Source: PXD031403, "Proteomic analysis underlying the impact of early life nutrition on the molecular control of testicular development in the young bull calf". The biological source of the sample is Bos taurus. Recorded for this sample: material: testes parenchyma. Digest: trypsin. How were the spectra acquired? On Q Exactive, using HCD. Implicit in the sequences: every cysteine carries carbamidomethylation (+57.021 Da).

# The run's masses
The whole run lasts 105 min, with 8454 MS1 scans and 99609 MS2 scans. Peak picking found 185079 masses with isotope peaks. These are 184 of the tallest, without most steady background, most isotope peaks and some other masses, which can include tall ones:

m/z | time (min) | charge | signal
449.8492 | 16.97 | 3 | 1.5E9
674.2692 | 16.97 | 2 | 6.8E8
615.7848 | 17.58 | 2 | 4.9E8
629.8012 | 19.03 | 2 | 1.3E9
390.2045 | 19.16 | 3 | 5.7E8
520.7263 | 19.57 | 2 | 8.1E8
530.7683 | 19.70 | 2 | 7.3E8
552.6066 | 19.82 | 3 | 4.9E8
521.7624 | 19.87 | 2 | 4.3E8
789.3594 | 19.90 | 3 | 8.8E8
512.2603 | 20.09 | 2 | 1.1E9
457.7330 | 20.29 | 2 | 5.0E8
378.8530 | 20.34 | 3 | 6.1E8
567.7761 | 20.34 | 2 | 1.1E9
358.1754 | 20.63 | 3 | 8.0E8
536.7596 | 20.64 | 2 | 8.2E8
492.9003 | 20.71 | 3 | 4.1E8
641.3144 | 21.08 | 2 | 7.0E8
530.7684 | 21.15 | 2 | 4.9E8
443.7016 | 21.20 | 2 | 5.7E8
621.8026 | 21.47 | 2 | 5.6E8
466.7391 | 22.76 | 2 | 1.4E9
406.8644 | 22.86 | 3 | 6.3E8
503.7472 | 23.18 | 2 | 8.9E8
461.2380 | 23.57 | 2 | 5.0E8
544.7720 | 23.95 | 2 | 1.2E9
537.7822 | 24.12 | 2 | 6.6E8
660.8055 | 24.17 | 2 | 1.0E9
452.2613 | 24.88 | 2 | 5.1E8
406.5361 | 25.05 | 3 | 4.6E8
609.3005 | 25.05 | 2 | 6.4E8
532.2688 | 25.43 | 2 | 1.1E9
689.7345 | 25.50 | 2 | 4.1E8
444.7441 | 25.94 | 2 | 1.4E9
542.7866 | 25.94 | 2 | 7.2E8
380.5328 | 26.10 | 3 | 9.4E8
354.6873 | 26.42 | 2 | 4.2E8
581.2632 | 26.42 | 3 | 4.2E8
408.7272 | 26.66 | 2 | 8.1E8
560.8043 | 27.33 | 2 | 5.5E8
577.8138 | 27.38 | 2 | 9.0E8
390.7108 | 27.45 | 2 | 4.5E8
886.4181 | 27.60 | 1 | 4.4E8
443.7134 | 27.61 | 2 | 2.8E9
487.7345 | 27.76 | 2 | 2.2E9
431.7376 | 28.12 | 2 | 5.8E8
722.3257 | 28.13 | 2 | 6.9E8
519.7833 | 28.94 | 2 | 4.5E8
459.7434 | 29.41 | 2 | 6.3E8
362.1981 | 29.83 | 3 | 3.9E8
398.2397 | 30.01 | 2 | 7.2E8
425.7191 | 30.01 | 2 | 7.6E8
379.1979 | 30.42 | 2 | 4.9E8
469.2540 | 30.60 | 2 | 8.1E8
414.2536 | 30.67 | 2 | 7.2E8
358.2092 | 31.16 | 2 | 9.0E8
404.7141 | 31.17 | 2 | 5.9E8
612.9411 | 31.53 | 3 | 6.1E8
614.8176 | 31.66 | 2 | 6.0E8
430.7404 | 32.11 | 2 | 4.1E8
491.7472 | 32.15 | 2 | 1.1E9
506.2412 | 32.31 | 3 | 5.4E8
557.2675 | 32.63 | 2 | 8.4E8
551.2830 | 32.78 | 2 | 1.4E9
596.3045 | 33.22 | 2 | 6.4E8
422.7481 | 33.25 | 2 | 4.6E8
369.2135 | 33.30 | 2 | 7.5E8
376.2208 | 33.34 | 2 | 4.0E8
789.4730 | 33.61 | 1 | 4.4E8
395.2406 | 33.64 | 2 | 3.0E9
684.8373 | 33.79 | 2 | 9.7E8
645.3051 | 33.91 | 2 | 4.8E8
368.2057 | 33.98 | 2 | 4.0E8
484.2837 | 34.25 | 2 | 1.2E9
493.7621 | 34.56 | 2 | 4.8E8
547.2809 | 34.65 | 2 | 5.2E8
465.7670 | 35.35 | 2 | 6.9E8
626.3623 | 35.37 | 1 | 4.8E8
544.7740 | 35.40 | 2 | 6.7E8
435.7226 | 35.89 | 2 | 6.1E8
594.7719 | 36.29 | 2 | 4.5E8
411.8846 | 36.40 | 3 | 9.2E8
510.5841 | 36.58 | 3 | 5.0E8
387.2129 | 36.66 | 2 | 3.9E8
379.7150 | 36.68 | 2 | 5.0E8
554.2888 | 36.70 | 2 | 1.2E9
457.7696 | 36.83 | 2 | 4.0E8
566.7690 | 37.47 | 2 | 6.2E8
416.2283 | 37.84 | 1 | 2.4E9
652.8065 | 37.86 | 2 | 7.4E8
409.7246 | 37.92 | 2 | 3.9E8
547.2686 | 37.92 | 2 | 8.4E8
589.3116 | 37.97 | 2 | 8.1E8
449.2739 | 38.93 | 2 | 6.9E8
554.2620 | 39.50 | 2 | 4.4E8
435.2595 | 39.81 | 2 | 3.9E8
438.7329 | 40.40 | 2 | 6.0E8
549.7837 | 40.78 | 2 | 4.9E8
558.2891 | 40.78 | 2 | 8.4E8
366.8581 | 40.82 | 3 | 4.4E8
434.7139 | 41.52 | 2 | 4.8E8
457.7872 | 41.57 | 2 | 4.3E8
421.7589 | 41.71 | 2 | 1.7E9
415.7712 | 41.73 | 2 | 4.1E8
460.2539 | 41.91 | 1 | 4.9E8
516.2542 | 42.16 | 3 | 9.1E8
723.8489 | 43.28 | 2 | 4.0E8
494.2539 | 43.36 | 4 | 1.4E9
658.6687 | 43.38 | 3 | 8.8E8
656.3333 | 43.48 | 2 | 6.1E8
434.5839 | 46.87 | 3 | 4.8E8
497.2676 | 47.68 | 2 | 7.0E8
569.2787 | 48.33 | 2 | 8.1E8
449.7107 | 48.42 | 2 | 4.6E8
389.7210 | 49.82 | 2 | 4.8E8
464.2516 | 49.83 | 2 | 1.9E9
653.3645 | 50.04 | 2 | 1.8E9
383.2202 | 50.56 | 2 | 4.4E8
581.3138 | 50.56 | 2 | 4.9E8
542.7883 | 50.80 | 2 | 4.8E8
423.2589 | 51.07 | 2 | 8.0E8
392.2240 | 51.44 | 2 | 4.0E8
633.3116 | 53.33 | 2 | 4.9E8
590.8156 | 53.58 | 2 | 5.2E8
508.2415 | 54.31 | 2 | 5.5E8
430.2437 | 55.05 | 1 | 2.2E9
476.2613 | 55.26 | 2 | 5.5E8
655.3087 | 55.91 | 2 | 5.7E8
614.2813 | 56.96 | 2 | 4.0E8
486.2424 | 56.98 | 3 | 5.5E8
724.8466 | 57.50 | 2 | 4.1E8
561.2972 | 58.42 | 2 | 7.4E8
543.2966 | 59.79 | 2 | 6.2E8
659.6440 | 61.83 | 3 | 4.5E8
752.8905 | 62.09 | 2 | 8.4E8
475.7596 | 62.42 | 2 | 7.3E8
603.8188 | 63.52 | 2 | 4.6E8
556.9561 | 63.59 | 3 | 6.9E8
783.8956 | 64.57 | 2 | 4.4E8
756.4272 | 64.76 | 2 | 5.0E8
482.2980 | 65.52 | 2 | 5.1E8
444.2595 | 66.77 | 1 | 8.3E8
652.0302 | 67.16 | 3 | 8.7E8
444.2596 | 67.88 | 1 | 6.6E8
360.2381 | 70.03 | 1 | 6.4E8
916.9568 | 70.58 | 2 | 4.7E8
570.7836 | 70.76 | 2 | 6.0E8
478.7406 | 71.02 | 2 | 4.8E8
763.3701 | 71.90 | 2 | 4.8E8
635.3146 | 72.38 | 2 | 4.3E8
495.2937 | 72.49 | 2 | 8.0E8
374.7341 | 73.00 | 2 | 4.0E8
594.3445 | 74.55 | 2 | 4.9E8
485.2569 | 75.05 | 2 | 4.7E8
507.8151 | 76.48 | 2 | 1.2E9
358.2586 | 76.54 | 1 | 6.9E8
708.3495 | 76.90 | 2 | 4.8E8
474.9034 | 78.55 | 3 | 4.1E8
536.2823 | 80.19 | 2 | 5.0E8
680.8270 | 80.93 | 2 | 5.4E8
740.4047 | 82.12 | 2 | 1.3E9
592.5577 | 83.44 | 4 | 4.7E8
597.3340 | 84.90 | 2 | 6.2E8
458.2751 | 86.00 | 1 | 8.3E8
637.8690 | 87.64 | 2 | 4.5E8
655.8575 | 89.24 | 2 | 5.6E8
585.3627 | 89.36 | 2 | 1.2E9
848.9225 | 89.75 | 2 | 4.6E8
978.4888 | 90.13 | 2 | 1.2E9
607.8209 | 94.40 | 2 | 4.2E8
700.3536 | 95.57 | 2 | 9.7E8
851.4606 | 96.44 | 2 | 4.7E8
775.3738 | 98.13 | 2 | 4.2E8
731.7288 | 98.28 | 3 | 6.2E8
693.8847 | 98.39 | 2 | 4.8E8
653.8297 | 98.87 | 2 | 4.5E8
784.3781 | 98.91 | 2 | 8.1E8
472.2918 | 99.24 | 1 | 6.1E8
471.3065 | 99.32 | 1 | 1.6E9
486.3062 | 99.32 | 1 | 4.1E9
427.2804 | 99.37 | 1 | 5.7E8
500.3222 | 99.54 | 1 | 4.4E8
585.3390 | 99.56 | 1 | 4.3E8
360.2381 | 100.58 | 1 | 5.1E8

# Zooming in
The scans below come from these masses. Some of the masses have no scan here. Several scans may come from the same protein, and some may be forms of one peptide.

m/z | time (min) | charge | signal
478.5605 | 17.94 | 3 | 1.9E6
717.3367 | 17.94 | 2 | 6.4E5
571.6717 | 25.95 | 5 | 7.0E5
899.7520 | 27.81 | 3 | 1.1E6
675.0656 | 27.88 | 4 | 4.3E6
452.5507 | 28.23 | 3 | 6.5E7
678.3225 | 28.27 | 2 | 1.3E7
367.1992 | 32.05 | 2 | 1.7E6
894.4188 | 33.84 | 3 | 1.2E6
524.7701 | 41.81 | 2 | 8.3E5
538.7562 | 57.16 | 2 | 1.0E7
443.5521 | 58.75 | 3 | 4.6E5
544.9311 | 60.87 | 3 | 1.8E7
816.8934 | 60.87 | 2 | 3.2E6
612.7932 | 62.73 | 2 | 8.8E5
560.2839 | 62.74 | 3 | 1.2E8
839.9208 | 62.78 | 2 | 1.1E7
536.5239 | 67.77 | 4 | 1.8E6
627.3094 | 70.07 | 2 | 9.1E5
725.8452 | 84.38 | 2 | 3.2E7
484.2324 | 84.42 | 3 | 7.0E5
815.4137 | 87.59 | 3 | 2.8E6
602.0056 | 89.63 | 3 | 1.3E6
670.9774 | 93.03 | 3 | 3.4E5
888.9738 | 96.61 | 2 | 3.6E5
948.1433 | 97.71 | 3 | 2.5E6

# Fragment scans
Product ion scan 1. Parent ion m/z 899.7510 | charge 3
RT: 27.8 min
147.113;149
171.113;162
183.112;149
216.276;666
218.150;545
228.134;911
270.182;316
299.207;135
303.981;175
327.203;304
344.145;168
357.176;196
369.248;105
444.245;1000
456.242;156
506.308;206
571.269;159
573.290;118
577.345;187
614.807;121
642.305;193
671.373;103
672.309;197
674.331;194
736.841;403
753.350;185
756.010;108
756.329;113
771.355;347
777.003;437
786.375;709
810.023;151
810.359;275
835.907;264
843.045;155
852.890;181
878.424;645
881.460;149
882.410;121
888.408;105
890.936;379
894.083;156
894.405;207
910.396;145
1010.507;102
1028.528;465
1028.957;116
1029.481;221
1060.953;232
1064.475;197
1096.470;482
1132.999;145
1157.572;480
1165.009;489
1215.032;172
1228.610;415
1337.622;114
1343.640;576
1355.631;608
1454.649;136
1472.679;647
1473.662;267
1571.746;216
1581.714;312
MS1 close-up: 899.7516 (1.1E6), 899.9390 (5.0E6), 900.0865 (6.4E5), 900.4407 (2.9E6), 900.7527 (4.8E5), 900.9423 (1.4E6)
Matched peaks: y17²⁺ at 852.890, y18²⁺ at 910.396, y21²⁺ at 1060.953, y22²⁺ at 1096.470, y23²⁺ at 1165.009, y24³⁺ at 810.023, y25³⁺ at 843.045, b2 at 171.113, b3 at 270.182, b4 at 369.248, b5 at 506.308, b6 at 577.345, b9 at 878.424, b16 at 1581.714, y6-NH3 at 571.269, y21-CH4SO²⁺ at 1028.957, y22-CH4SO²⁺ at 1064.475, y23-CH4SO²⁺ at 1132.999, p-NH3³⁺ at 894.083, int(LEN) at 357.176, y24³⁺ M+1 at 810.359
Top candidate: AVVVHAGEDDM(ox)GRGGNQASLENGNAGR
Confidence in the match: 90%
Likely interfering peptide: GAVVEDAEEPKTEPEAK, charge 2, m/z 899.94; its peaks: y1 at 147.113, y2 at 218.150, b3 at 228.134, b4 at 327.203, y4 at 444.245, b5 at 456.242, y5 at 573.290, b7 at 642.305, y6 at 674.331, b8 at 771.355, y9 at 1028.528, y10 at 1157.572, y11 at 1228.610, b13 at 1355.631, y13 at 1472.679, y14 at 1571.746

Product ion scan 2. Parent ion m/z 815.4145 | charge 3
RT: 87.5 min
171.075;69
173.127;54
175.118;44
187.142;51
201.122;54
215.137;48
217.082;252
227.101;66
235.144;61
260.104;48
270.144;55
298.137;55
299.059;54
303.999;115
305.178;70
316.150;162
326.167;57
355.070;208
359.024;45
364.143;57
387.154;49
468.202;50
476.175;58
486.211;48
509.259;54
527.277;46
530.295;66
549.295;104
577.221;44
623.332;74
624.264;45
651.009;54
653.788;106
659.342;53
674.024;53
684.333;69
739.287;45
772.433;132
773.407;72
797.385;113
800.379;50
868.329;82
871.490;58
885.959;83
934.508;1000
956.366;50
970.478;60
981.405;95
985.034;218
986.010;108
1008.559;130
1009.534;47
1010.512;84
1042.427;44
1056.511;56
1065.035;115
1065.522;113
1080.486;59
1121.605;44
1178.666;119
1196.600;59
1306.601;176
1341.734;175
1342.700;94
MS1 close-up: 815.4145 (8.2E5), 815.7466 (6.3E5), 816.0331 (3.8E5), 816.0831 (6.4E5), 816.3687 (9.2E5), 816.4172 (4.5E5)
Matched peaks: y1 at 175.118, y5 at 530.295, y6 at 659.342, y7 at 772.433, y8 at 871.490, y9 at 1008.559, y11 at 1178.666, y12 at 1341.734, y18²⁺ at 934.508, y19²⁺ at 985.034, y20²⁺ at 1065.035, b2 at 217.082, b3 at 316.150, b4 at 476.175, b5 at 577.221, y20-NH3²⁺ at 1056.511, b3-H2O at 298.137, int(TI-CO) at 187.142, int(TI) at 215.137, int(VC) at 260.104
Top candidate: TDVCTPGGTTIYGLHVLEQGGLR
Confidence in the match: 99%

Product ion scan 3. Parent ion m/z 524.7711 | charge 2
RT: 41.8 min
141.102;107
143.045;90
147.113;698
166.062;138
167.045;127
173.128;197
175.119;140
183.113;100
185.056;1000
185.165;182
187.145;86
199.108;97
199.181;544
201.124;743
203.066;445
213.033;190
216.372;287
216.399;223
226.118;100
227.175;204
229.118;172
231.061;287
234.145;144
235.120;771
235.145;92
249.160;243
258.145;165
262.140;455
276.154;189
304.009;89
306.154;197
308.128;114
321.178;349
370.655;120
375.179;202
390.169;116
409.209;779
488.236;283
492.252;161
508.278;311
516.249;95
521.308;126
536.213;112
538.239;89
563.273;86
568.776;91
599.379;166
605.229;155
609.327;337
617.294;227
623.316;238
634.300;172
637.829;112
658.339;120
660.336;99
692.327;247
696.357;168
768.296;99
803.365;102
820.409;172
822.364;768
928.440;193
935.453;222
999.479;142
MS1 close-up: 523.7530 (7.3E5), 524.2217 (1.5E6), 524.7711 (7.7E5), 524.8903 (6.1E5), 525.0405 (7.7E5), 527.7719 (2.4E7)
Matched peaks: y1 at 147.113, y2 at 276.154, y5 at 563.273, y6 at 634.300, y8 at 822.364, y9 at 935.453, b2 at 227.175, y2-H2O at 258.145, y4-H2O at 488.236, a2 at 199.181, p-NH3²⁺ at 516.249
Top candidate: LLGMAGTEEK
Confidence in the match: 99%

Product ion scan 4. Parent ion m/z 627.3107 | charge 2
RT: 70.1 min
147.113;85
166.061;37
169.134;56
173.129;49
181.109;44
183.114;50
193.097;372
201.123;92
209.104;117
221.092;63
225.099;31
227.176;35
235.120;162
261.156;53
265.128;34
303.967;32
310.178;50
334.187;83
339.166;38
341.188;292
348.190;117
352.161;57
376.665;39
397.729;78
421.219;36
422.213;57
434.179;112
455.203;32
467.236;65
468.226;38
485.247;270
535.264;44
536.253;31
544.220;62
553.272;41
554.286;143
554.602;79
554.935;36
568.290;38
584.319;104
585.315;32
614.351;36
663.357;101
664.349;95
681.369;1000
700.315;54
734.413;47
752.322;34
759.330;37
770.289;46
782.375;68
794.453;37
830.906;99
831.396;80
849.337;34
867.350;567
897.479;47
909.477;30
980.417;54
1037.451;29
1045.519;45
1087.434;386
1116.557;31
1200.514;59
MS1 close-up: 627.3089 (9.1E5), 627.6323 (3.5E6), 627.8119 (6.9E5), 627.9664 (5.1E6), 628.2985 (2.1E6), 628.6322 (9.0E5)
Matched peaks: y1 at 147.113, y2 at 310.178, y8 at 1045.519, y9 at 1116.557, b2 at 209.104, b6 at 700.315, a2 at 181.109
Top candidate: HAAYAWPFYK
Confidence in the match: 35%

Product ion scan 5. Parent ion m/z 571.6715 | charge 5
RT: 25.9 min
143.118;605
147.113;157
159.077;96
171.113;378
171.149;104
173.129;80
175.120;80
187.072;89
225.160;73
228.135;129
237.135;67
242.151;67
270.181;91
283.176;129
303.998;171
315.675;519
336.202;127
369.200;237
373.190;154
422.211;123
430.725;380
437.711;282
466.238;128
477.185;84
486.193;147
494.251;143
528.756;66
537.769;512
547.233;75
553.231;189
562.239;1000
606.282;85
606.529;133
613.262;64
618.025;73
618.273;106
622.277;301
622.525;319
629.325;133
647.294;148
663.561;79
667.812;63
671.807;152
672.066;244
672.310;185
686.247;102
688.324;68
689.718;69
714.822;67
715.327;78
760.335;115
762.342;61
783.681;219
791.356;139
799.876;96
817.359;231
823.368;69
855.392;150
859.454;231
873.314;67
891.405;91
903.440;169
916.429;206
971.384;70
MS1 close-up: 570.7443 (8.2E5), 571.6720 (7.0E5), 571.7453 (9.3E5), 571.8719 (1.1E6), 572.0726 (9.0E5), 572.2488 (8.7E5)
Matched peaks: y1 at 175.120, y6²⁺ at 315.675, y7²⁺ at 373.190, y8²⁺ at 437.711, y9²⁺ at 494.251, y10²⁺ at 537.769, y23³⁺ at 783.681, b2 at 171.113, b3 at 270.181, b16²⁺ at 791.356, b17²⁺ at 855.392, a2 at 143.118, int(VVH) at 336.202
Top candidate: AVVVHAGEDDM(ox)GRGGNQASLEN(deam)GNAGRR
Confidence in the match: 85%

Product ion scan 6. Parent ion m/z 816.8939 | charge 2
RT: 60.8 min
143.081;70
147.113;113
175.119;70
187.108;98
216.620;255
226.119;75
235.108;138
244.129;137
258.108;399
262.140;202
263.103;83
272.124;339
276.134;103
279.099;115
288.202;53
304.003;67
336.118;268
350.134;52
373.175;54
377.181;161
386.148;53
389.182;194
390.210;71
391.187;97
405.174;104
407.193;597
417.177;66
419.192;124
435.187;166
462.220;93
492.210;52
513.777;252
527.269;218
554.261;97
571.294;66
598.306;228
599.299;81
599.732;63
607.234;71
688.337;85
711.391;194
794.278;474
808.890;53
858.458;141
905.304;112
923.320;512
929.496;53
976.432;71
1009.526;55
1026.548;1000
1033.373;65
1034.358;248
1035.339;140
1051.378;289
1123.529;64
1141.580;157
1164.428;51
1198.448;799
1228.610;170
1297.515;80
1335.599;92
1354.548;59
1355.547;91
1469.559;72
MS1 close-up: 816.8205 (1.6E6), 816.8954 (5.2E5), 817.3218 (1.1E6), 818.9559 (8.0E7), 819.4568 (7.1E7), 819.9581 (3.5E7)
Matched peaks: y1 at 175.119, y3 at 390.210, y4 at 527.269, y5 at 598.306, y6 at 711.391, y7 at 858.458, y8 at 929.496, y9 at 1026.548, y9²⁺ at 513.777, y10 at 1141.580, y10²⁺ at 571.294, y11 at 1228.610, y12²⁺ at 688.337, b2 at 143.081, b3 at 258.108, b4 at 405.174, b5 at 492.210, b6 at 607.234, y9-NH3 at 1009.526, a4 at 377.181, int(DFS) at 350.134
Top candidate: AADFSDPAFLAHTNR
Confidence in the match: 99%

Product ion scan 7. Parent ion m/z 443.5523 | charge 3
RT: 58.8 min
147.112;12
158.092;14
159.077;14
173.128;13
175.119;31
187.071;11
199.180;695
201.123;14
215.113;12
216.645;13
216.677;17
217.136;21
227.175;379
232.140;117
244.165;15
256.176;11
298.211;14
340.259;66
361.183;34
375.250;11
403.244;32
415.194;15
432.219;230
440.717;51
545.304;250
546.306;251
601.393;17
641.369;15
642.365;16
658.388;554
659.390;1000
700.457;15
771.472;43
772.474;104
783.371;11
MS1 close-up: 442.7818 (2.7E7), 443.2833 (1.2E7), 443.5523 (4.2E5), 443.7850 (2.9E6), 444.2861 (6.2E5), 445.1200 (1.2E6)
Matched peaks: y1 at 175.119, y7 at 783.371, y8²⁺ at 440.717, y1-NH3 at 158.092, a2 at 217.136
Top candidate: MLGFPGAEDVHR
Confidence in the match: 90%

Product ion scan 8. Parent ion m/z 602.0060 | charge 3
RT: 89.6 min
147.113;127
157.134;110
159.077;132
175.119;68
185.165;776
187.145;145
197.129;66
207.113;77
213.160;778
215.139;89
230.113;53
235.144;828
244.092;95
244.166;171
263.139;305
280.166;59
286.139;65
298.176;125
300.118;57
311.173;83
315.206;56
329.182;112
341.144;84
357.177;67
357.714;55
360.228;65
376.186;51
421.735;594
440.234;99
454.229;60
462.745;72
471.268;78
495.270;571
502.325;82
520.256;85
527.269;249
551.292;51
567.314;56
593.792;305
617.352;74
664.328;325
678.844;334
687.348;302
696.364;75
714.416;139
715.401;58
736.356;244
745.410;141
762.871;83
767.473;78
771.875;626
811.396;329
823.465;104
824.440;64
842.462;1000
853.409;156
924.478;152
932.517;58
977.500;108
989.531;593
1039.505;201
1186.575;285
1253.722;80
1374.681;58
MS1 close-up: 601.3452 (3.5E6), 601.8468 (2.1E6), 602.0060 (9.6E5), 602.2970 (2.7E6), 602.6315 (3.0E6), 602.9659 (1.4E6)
Matched peaks: y1 at 147.113, y2 at 244.166, y6 at 714.416, y6²⁺ at 357.714, y11 at 1253.722, y15²⁺ at 823.465, b2 at 159.077, b3 at 230.113, b6 at 551.292, b10 at 977.500
Top candidate: SAAAIHPSLEIPM(ox)LIPK
Confidence in the match: 90%
Likely interfering peptide: VYADGIFDLFHSGHAR, charge 3, m/z 602.30; its peaks: y1 at 175.119, b2 at 263.139, y4 at 440.234, y5 at 527.269, y6 at 664.328, y7 at 811.396, y8 at 924.478, y9 at 1039.505, y10 at 1186.575

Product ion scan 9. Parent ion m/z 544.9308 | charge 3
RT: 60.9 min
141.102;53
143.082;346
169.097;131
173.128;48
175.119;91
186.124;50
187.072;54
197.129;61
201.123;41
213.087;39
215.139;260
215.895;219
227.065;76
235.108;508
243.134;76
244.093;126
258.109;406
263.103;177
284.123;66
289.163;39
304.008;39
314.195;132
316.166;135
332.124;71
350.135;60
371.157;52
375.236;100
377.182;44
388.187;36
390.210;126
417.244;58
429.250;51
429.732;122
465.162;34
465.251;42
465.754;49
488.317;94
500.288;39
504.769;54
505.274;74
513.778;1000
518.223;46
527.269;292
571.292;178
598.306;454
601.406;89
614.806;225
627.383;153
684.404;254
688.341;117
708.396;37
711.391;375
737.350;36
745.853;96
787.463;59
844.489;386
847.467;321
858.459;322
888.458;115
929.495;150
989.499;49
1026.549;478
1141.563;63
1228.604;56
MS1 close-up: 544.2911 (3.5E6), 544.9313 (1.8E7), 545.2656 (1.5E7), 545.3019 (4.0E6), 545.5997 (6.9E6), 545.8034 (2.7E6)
Same neutral mass as scan 6, at another charge and at about the same time. Shared peaks include that scan's y6, y7, y8, y9, y9²⁺, y10²⁺, y11 and y12²⁺.
Matched peaks: y1 at 175.119, y2 at 289.163, y3 at 390.210, y4 at 527.269, y5 at 598.306, y6 at 711.391, y7 at 858.459, y7²⁺ at 429.732, y8 at 929.495, y8²⁺ at 465.251, y9 at 1026.549, y9²⁺ at 513.778, y10²⁺ at 571.292, y11 at 1228.604, y11²⁺ at 614.806, y12²⁺ at 688.341, y13²⁺ at 745.853, b2 at 143.082, b3 at 258.109, y9-H2O²⁺ at 504.769, int(PA-CO) at 141.102, int(PA) at 169.097, int(AD) at 187.072, int(DP) at 213.087, int(FS) at 235.108, int(DF) at 263.103, int(DPA) at 284.123, int(PAF) at 316.166, int(DFS-H2O) at 332.124, int(DFS) at 350.135, int(SDPA) at 371.157, int(PAFL) at 429.250, int(DFSD) at 465.162, int(PAFLA) at 500.288, y8²⁺ M+1 at 465.754
Top candidate: AADFSDPAFLAHTNR
Confidence in the match: 99%
Likely interfering peptide: EIYGPILER, charge 2, m/z 545.30; its peaks: b2 at 243.134, y3 at 417.244, y5 at 627.383, y6 at 684.404, y7 at 847.467

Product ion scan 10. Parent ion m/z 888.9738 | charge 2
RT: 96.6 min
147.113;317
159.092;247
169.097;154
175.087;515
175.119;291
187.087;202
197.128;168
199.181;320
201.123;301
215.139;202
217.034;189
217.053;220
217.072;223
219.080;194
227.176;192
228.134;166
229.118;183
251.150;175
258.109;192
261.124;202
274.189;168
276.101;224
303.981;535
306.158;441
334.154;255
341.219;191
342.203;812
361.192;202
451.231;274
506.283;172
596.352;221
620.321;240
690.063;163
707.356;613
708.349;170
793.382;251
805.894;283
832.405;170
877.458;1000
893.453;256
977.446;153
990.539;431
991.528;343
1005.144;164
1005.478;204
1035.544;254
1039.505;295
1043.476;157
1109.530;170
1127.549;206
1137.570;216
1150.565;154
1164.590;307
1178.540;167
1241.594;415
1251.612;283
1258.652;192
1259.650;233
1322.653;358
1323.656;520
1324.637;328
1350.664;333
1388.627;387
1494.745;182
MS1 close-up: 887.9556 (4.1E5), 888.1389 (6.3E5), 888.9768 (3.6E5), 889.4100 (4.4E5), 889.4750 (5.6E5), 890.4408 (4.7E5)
Matched peaks: y1 at 175.119, y2 at 306.158, y4 at 506.283, y5 at 620.321, y6 at 707.356, y8 at 877.458, y9 at 990.539, y10 at 1137.570, y11 at 1251.612, y12 at 1322.653, b2 at 227.176, b3 at 342.203, y12-CH4SO at 1258.652, a2 at 199.181, y12-CH4SO M+1 at 1259.650, y12 M+1 at 1323.656
Top candidate: ILDIANM(ox)LGLSNTVMR
Confidence in the match: 99%

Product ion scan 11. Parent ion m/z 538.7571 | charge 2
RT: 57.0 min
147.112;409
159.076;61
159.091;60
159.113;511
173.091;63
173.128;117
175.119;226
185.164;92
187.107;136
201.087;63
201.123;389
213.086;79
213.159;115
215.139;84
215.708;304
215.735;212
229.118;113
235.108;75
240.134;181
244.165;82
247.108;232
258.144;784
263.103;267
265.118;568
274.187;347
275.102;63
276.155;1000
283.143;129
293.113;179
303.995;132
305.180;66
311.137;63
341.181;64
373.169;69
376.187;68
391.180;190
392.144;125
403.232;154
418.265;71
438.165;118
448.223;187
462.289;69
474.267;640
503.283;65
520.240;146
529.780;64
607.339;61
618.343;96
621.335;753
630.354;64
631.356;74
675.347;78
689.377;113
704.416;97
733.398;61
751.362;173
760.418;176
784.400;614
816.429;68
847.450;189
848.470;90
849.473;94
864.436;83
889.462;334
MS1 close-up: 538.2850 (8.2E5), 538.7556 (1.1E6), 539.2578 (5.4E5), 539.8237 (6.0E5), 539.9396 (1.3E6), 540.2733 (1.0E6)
Matched peaks: y1 at 175.119, y2 at 274.187, y3 at 403.232, y4 at 474.267, y5 at 621.335, y6 at 784.400, b2 at 293.113, b2-H2O at 275.102, b3-H2O at 438.165, a2 at 265.118
Top candidate: EYYFAEVR
Confidence in the match: 99%

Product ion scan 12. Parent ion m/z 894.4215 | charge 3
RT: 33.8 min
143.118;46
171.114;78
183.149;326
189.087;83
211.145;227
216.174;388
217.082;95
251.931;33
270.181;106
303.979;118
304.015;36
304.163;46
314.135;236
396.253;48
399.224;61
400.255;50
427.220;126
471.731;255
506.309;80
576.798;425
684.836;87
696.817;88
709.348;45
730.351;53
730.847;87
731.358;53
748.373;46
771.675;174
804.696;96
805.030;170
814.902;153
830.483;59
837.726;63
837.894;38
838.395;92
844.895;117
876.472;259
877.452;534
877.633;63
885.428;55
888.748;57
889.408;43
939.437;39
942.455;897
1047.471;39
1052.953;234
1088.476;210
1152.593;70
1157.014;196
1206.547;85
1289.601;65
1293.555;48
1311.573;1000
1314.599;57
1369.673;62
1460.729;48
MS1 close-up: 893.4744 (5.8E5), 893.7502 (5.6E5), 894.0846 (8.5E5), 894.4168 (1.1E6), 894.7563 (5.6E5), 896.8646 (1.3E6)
Relative to scan 1, this peptide measures about 15.99 Da lighter. Recurring here: that scan's b2, b3 and b5. Shifted by that mass, divided by the ion's charge: that scan's y17²⁺ to 844.895, y21²⁺ to 1052.953, y22²⁺ to 1088.476, y23²⁺ to 1157.014, y24³⁺ to 804.696.
Matched peaks: y17²⁺ at 844.895, y21²⁺ at 1052.953, y22²⁺ at 1088.476, y23²⁺ at 1157.014, y24²⁺ at 1206.547, y24³⁺ at 804.696, b2 at 171.114, b3 at 270.181, b5 at 506.309, b21²⁺ at 1047.471, b17-H2O²⁺ at 838.395, a2 at 143.118, p-NH3³⁺ at 888.748, y24³⁺ M+1 at 805.030
Top candidate: AVVVHAGEDDMGRGGNQASLENGNAGR
Confidence in the match: 90%

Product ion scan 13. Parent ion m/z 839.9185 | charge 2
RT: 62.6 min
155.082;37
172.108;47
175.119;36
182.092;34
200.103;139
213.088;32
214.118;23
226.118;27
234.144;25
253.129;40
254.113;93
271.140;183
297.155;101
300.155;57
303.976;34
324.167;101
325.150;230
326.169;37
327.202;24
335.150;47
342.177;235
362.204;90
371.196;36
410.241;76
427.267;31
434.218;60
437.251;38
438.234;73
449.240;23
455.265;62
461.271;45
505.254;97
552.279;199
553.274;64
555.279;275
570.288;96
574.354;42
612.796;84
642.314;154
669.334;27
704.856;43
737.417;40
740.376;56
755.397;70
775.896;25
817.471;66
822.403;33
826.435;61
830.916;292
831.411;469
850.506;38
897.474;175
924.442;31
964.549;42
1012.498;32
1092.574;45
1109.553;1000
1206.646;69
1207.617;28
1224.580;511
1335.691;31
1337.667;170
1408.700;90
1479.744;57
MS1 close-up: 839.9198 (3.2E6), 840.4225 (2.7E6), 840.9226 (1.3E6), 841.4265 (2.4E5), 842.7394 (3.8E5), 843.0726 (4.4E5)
Matched peaks: y1 at 175.119, y2 at 335.150, y3 at 434.218, y4 at 505.254, y5 at 642.314, y6 at 755.397, y7 at 826.435, y8 at 897.474, y8²⁺ at 449.240, y9 at 1012.498, y10 at 1109.553, y10²⁺ at 555.279, y11 at 1224.580, y11²⁺ at 612.796, y12 at 1337.667, y12²⁺ at 669.334, y13 at 1408.700, y13²⁺ at 704.856, y14 at 1479.744, y14²⁺ at 740.376, y15²⁺ at 775.896, b2 at 200.103, b3 at 271.140, b4 at 342.177, b5 at 455.265, b6 at 570.288, b10 at 924.442, b2-H2O at 182.092, b3-H2O at 253.129, b3-NH3 at 254.113, b4-H2O at 324.167, b4-NH3 at 325.150, b5-H2O at 437.251, b5-NH3 at 438.234, b6-H2O at 552.279, a2 at 172.108, a5 at 427.267, p-H2O²⁺ at 830.916, p-NH3²⁺ at 831.411, int(DP) at 213.088, int(AAA) at 214.118, int(AID) at 300.155, int(IDP) at 326.169, int(AAAI) at 327.202
Top candidate: QAAAIDPDAALHAVCR
Confidence in the match: 99%

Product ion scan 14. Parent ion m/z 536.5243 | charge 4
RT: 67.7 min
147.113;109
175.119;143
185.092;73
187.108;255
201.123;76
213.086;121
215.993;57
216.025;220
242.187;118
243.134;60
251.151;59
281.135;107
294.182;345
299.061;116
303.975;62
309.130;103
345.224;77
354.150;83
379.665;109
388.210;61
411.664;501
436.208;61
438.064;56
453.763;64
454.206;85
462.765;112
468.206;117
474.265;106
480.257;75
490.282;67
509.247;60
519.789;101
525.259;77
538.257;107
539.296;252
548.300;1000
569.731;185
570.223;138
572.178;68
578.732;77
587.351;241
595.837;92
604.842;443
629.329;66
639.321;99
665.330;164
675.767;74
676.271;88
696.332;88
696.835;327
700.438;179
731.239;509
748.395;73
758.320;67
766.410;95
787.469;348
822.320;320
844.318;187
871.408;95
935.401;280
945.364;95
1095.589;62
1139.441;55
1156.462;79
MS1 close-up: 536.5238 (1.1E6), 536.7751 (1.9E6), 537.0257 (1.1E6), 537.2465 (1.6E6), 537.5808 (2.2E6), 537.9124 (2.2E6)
Matched peaks: y1 at 175.119, y3 at 345.224, y4 at 474.265, y5 at 587.351, y5²⁺ at 294.182, y6 at 700.438, y7 at 787.469, y8²⁺ at 462.765, y10²⁺ at 519.789, y11 at 1095.589, y11²⁺ at 548.300, y12²⁺ at 604.842, b2 at 251.151, b3 at 388.210, b6²⁺ at 354.150, b7 at 822.320, b7²⁺ at 411.664, b8 at 935.401, b8²⁺ at 468.206, y8-H2O²⁺ at 453.763, y11-H2O²⁺ at 539.296, y12-H2O²⁺ at 595.837, b7-CH4SO at 758.320, b8-CH4SO at 871.408, int(SI) at 201.123, int(LE) at 243.134, int(GGGH) at 309.130
Top candidate: IHHGM(ox)DDLIGGGHSILEGLR
Confidence in the match: 99%

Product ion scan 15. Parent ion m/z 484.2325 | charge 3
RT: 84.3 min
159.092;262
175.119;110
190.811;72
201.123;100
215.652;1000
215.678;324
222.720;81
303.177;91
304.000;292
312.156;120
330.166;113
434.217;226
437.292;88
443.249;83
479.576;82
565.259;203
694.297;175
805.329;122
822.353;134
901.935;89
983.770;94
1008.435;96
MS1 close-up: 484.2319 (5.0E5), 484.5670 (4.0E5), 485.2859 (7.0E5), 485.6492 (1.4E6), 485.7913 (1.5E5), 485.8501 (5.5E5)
Matched peaks: y1 at 175.119, y2 at 303.177, y3 at 434.217, y4 at 565.259, y5 at 694.297, y6 at 822.353, y7 at 1008.435, b2 at 201.123, b3 at 330.166, b4 at 443.249, y6-NH3 at 805.329, b3-H2O at 312.156, Imm-W at 159.092
Top candidate: VTEIWQEMMQR
Confidence in the match: 99%

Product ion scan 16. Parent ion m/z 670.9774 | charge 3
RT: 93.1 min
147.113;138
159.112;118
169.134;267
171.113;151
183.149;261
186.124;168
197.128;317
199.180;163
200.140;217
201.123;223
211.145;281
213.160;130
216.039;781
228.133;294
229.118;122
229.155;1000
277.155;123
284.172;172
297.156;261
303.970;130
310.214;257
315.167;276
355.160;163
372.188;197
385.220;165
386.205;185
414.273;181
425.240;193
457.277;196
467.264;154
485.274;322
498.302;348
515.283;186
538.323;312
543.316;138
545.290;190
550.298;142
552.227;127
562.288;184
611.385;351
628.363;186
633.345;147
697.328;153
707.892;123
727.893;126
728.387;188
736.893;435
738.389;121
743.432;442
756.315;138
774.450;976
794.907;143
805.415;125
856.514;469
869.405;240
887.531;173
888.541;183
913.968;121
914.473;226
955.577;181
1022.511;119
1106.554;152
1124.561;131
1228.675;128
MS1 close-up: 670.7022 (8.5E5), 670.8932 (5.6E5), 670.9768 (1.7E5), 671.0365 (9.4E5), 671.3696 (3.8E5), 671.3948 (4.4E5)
Matched peaks: y1 at 147.113, y6 at 756.315, y7 at 869.405, b2 at 228.133, b6 at 697.328, b5-NH3 at 552.227, a2 at 200.140, a3 at 315.167
Top candidate: NLDPEQMSQVLDAM(ox)FEK
Confidence in the match: 90%
Likely interfering peptide: LGGSAVISLEGKPL, charge 2, m/z 670.89; its peaks: b2 at 171.113, y2 at 229.155, b5 at 386.205, y4 at 414.273, b6 at 485.274, y5 at 543.316, y7 at 743.432, y8 at 856.514, y9 at 955.577

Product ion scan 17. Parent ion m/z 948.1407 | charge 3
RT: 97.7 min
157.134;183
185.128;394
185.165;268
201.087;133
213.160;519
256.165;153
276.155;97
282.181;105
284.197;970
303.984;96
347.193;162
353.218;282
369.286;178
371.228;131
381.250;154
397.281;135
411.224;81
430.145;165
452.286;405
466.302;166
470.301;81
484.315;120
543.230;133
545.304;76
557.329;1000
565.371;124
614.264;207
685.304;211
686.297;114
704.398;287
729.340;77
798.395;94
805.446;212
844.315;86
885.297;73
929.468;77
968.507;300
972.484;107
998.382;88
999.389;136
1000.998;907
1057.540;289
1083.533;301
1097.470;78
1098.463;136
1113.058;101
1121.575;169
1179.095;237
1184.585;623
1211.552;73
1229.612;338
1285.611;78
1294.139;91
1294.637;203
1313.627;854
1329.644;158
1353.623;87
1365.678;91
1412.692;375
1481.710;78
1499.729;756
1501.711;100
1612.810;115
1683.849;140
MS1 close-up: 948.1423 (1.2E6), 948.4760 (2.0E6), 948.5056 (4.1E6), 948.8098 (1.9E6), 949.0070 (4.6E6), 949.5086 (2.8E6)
Matched peaks: y4 at 545.304, y12 at 1501.711, y16²⁺ at 972.484, y17²⁺ at 1000.998, y18²⁺ at 1057.540, y19²⁺ at 1121.575, y20²⁺ at 1179.095, y21²⁺ at 1229.612, y22²⁺ at 1294.139, y23²⁺ at 1329.644, b2 at 185.128, b3 at 256.165, b7 at 729.340, y19-NH3²⁺ at 1113.058, y22-NH3²⁺ at 1285.611, b20-NH3²⁺ at 1083.533, a2 at 157.134, y22²⁺ M+1 at 1294.637
Top candidate: IAAETDQIGSEIIEELGEQRDQLER
Confidence in the match: 90%

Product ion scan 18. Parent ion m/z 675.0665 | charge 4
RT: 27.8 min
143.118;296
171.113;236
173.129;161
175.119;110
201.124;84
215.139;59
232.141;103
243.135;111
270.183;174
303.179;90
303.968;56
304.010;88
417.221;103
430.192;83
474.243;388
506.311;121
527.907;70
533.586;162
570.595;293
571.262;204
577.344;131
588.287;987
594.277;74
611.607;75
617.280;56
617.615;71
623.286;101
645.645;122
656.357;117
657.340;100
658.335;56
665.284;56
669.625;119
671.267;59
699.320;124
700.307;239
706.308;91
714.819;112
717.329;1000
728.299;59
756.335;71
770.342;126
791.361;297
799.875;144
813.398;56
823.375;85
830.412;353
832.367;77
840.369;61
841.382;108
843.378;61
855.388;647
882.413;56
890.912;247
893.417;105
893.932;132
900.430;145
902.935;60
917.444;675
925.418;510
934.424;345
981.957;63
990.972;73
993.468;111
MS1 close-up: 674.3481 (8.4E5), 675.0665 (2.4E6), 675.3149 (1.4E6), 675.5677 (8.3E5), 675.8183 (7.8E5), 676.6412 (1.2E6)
The same neutral mass as scan 1, in a different charge state and at about the same time. Shared peaks include that scan's b2, b3, b5 and b6.
Matched peaks: y1 at 175.119, y2 at 232.141, y3 at 303.179, y4 at 417.221, y5 at 474.243, y6 at 588.287, y7 at 717.329, y8 at 830.412, y9 at 917.444, b2 at 171.113, b3 at 270.183, b5 at 506.311, b6 at 577.344, b10 at 993.468, b16²⁺ at 791.361, b16³⁺ at 527.907, b17²⁺ at 855.388, b17³⁺ at 570.595, b18²⁺ at 890.912, b18³⁺ at 594.277, b19²⁺ at 934.424, b19³⁺ at 623.286, b20²⁺ at 990.972, y6-NH3 at 571.262, y7-H2O at 699.320, y7-NH3 at 700.307, y9-NH3 at 900.430, b19-H2O²⁺ at 925.418, b20-H2O²⁺ at 981.957, a2 at 143.118, int(SL-CO) at 173.129, int(SL) at 201.124, int(LE-CO) at 215.139, int(LE) at 243.135
Top candidate: AVVVHAGEDDM(ox)GRGGNQASLENGNAGR
Confidence in the match: 99%

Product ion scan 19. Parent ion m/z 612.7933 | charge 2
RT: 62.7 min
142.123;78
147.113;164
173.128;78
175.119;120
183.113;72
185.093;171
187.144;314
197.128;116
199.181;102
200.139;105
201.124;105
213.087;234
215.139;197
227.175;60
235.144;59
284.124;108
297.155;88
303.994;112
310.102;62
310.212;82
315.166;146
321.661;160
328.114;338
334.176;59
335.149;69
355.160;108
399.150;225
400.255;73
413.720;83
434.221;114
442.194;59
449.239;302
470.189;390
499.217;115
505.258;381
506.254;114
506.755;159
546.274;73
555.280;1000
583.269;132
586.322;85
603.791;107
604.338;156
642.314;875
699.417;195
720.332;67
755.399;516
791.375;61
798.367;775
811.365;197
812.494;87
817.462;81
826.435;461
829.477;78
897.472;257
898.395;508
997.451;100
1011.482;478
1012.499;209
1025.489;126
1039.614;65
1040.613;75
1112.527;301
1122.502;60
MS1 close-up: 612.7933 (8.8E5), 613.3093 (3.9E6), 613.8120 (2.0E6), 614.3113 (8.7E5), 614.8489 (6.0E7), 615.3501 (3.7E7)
Relative to scan 13, the neutral mass is about 454.25 Da lighter. Shared peaks include scan 13's y4, y5, y6, y7, y8, y8²⁺, y9 and y10²⁺. Moved by the same mass: that scan's b10 to 470.189 (b5 here).
Matched peaks: y1 at 175.119, y2 at 335.149, y3 at 434.221, y4 at 505.258, y5 at 642.314, y5²⁺ at 321.661, y6 at 755.399, y7 at 826.435, y7²⁺ at 413.720, y8 at 897.472, y8²⁺ at 449.239, y9 at 1012.499, y9²⁺ at 506.755, y10²⁺ at 555.280, b2 at 213.087, b3 at 328.114, b4 at 399.150, b5 at 470.189, b6 at 583.269, b7 at 720.332, b8 at 791.375, y10-H2O²⁺ at 546.274, b3-H2O at 310.102, a2 at 185.093, a5 at 442.194, p-H2O²⁺ at 603.791, int(PDA) at 284.124, int(PDAA) at 355.160
Top candidate: DPDAALHAVCR
Confidence in the match: 99%

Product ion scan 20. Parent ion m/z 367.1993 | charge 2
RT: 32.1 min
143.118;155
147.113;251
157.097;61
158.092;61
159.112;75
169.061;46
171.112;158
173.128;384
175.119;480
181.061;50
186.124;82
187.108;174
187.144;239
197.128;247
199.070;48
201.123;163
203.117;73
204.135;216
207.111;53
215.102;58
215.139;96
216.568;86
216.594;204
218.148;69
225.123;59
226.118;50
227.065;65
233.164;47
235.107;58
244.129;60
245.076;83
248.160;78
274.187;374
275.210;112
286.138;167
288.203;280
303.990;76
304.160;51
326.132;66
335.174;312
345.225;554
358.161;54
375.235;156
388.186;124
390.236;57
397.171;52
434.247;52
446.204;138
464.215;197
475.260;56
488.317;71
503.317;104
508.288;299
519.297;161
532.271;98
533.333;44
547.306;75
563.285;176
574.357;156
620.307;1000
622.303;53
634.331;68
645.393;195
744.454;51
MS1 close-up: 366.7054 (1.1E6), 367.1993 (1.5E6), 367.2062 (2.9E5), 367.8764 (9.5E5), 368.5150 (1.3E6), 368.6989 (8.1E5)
Matched peaks: y1 at 147.113, y2 at 204.135, y3 at 335.174, y4 at 464.215, y5 at 563.285, y6 at 620.307, b2 at 171.112, y2-H2O at 186.124, y2-NH3 at 187.108, y4-H2O at 446.204, a2 at 143.118, int(GVE) at 286.138
Top candidate: LGVEMGK
Confidence in the match: 99%
Likely interfering peptide: IEDVAALDKK, charge 3, m/z 367.88; its peaks: y2 at 275.210, b3 at 358.161, y3 at 390.236, y4 at 503.317, y5 at 574.357, y6 at 645.393

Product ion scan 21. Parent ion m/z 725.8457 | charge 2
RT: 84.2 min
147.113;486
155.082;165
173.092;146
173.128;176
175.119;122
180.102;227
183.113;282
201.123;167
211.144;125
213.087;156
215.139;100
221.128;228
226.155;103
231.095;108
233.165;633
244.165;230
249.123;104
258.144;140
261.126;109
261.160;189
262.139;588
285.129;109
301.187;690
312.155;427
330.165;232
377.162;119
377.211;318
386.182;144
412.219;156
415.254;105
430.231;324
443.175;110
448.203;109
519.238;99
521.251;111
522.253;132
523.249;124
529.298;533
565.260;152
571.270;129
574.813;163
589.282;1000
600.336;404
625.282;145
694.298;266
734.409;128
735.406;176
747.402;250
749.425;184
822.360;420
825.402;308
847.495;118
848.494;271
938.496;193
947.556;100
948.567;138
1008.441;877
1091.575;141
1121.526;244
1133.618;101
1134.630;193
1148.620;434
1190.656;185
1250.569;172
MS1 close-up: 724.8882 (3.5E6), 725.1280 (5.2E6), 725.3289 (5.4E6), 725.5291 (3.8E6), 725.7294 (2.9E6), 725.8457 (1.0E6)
The same neutral mass as scan 15, at another charge and at about the same time. Recurring here: that scan's b2, b3, y1, y4, y5, y6 and y7.
Matched peaks: y1 at 175.119, y4 at 565.260, y5 at 694.298, y6 at 822.360, y7 at 1008.441, y8 at 1121.526, y9 at 1250.569, b2 at 201.123, b3 at 330.165, b2-H2O at 183.113, b3-H2O at 312.155, a2 at 173.128
Top candidate: VTEIWQEMMQR
Confidence in the match: 99%

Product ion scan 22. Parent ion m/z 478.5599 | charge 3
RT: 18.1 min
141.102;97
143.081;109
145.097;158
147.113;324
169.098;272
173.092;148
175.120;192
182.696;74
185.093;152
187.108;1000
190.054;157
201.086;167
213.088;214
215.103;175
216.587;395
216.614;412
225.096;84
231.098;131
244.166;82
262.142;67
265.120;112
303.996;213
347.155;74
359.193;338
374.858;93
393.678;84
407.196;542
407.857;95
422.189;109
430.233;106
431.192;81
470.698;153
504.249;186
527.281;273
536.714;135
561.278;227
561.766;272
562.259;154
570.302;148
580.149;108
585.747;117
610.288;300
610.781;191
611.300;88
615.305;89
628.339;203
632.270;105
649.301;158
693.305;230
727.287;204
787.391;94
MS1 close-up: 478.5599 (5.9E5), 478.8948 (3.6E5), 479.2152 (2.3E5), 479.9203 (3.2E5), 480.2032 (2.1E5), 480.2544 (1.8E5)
Matched peaks: y1 at 147.113, y2 at 262.142, y3 at 359.193, y4 at 430.233, y5 at 527.281, y9²⁺ at 504.249, y10²⁺ at 561.766, y11²⁺ at 610.288, y11³⁺ at 407.196, b2 at 215.103, a2 at 187.108
Top candidate: DVPDSQQHPAPDK
Confidence in the match: 99%

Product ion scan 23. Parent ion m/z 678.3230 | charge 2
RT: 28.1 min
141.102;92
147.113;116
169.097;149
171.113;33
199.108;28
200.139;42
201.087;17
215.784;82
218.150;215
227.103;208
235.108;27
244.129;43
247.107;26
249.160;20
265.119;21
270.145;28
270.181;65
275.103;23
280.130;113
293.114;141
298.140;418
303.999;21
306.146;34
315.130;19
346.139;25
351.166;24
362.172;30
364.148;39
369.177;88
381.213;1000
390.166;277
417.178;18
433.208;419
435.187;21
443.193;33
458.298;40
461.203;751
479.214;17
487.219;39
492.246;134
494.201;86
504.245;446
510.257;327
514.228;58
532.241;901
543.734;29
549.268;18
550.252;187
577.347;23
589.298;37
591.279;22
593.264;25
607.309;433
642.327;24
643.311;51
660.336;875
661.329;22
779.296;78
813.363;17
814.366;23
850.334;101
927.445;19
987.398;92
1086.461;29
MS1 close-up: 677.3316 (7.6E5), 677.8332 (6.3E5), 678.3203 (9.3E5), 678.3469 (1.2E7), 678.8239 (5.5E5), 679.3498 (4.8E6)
Compared with scan 12, this peptide measures about 1325.61 Da lighter. The peaks in common include scan 12's b2 and b3. Moved by the same mass, divided by the ion's charge: that scan's y23²⁺ to 494.201 (y9²⁺ here), y24²⁺ to 543.734 (y10²⁺ here).
Matched peaks: y7 at 779.296, y8 at 850.334, y9 at 987.398, y9²⁺ at 494.201, y10 at 1086.461, y10²⁺ at 543.734, y11²⁺ at 593.264, b2 at 171.113, b3 at 270.181, b6 at 577.347
Top candidate: AVVVHAGEDDMGR
Confidence in the match: 90%

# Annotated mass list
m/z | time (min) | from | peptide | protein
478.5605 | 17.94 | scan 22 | DVPDSQQHPAPDK | BRD4
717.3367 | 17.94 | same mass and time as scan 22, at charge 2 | DVPDSQQHPAPDK | BRD4
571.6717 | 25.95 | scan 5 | AVVVHAGEDDM(ox)GRGGNQASLEN(deam)GNAGRR | SOD3
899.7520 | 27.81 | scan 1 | AVVVHAGEDDM(ox)GRGGNQASLENGNAGR | SOD3
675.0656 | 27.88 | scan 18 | AVVVHAGEDDM(ox)GRGGNQASLENGNAGR | SOD3
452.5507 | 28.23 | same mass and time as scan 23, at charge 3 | AVVVHAGEDDMGR | SOD3
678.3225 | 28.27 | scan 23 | AVVVHAGEDDMGR | SOD3
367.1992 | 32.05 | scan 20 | LGVEMGK | PRPSAP2
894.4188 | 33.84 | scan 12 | AVVVHAGEDDMGRGGNQASLENGNAGR | SOD3
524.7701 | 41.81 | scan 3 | LLGMAGTEEK | VTI1B
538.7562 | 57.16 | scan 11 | EYYFAEVR | SERPIND1
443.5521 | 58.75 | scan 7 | MLGFPGAEDVHR | SCARA5
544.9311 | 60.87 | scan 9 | AADFSDPAFLAHTNR | SERPIND1
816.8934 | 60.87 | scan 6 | AADFSDPAFLAHTNR | SERPIND1
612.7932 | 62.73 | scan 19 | DPDAALHAVCR | SOD3
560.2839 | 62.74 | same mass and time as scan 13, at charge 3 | QAAAIDPDAALHAVCR | SOD3
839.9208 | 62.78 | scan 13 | QAAAIDPDAALHAVCR | SOD3
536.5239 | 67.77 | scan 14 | IHHGM(ox)DDLIGGGHSILEGLR | GOSR2
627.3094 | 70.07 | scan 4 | HAAYAWPFYK (only a guess) | BRD4, if the peptide is right
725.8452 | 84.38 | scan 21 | VTEIWQEMMQR | SOD3
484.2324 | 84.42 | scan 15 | VTEIWQEMMQR | SOD3
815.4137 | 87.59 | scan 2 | TDVCTPGGTTIYGLHVLEQGGLR | PYCR3
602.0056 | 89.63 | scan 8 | SAAAIHPSLEIPM(ox)LIPK | PRPSAP2
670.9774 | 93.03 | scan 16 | NLDPEQMSQVLDAM(ox)FEK | PRKAR2B
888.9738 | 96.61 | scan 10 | ILDIANM(ox)LGLSNTVMR | GOSR2
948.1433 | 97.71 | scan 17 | IAAETDQIGSEIIEELGEQRDQLER | VTI1B

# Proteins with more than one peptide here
- Scans 1, 5, 12, 13, 15, 18, 19, 21 and 23: 6 peptides of Superoxide dismutase [Cu-Zn] (SOD3, A0AAA9TFG3). These scans cover residues 97-123 and 236-263 of its 299 residues.
- Scans 3 and 17: 2 peptides of Vesicle transport through interaction with t-SNAREs homolog 1B (VTI1B, Q2KIU0). These scans cover residues 32-41 and 152-176 of its 232 residues.
- Scans 6, 9 and 11: 2 peptides of Serpin family D member 1 (SERPIND1, F6R4P6). These scans cover residues 309-331 of its 566 residues.
- Scans 8 and 20: 2 peptides of Phosphoribosyl pyrophosphate synthase-associated protein 2 (PRPSAP2, A2VDS0). These scans cover residues 42-48 and 233-249 of its 369 residues.
- Scans 10 and 14: 2 peptides of Golgi SNAP receptor complex member 2 (GOSR2, F1N652). These scans cover residues 176-195 and 208-223 of its 255 residues.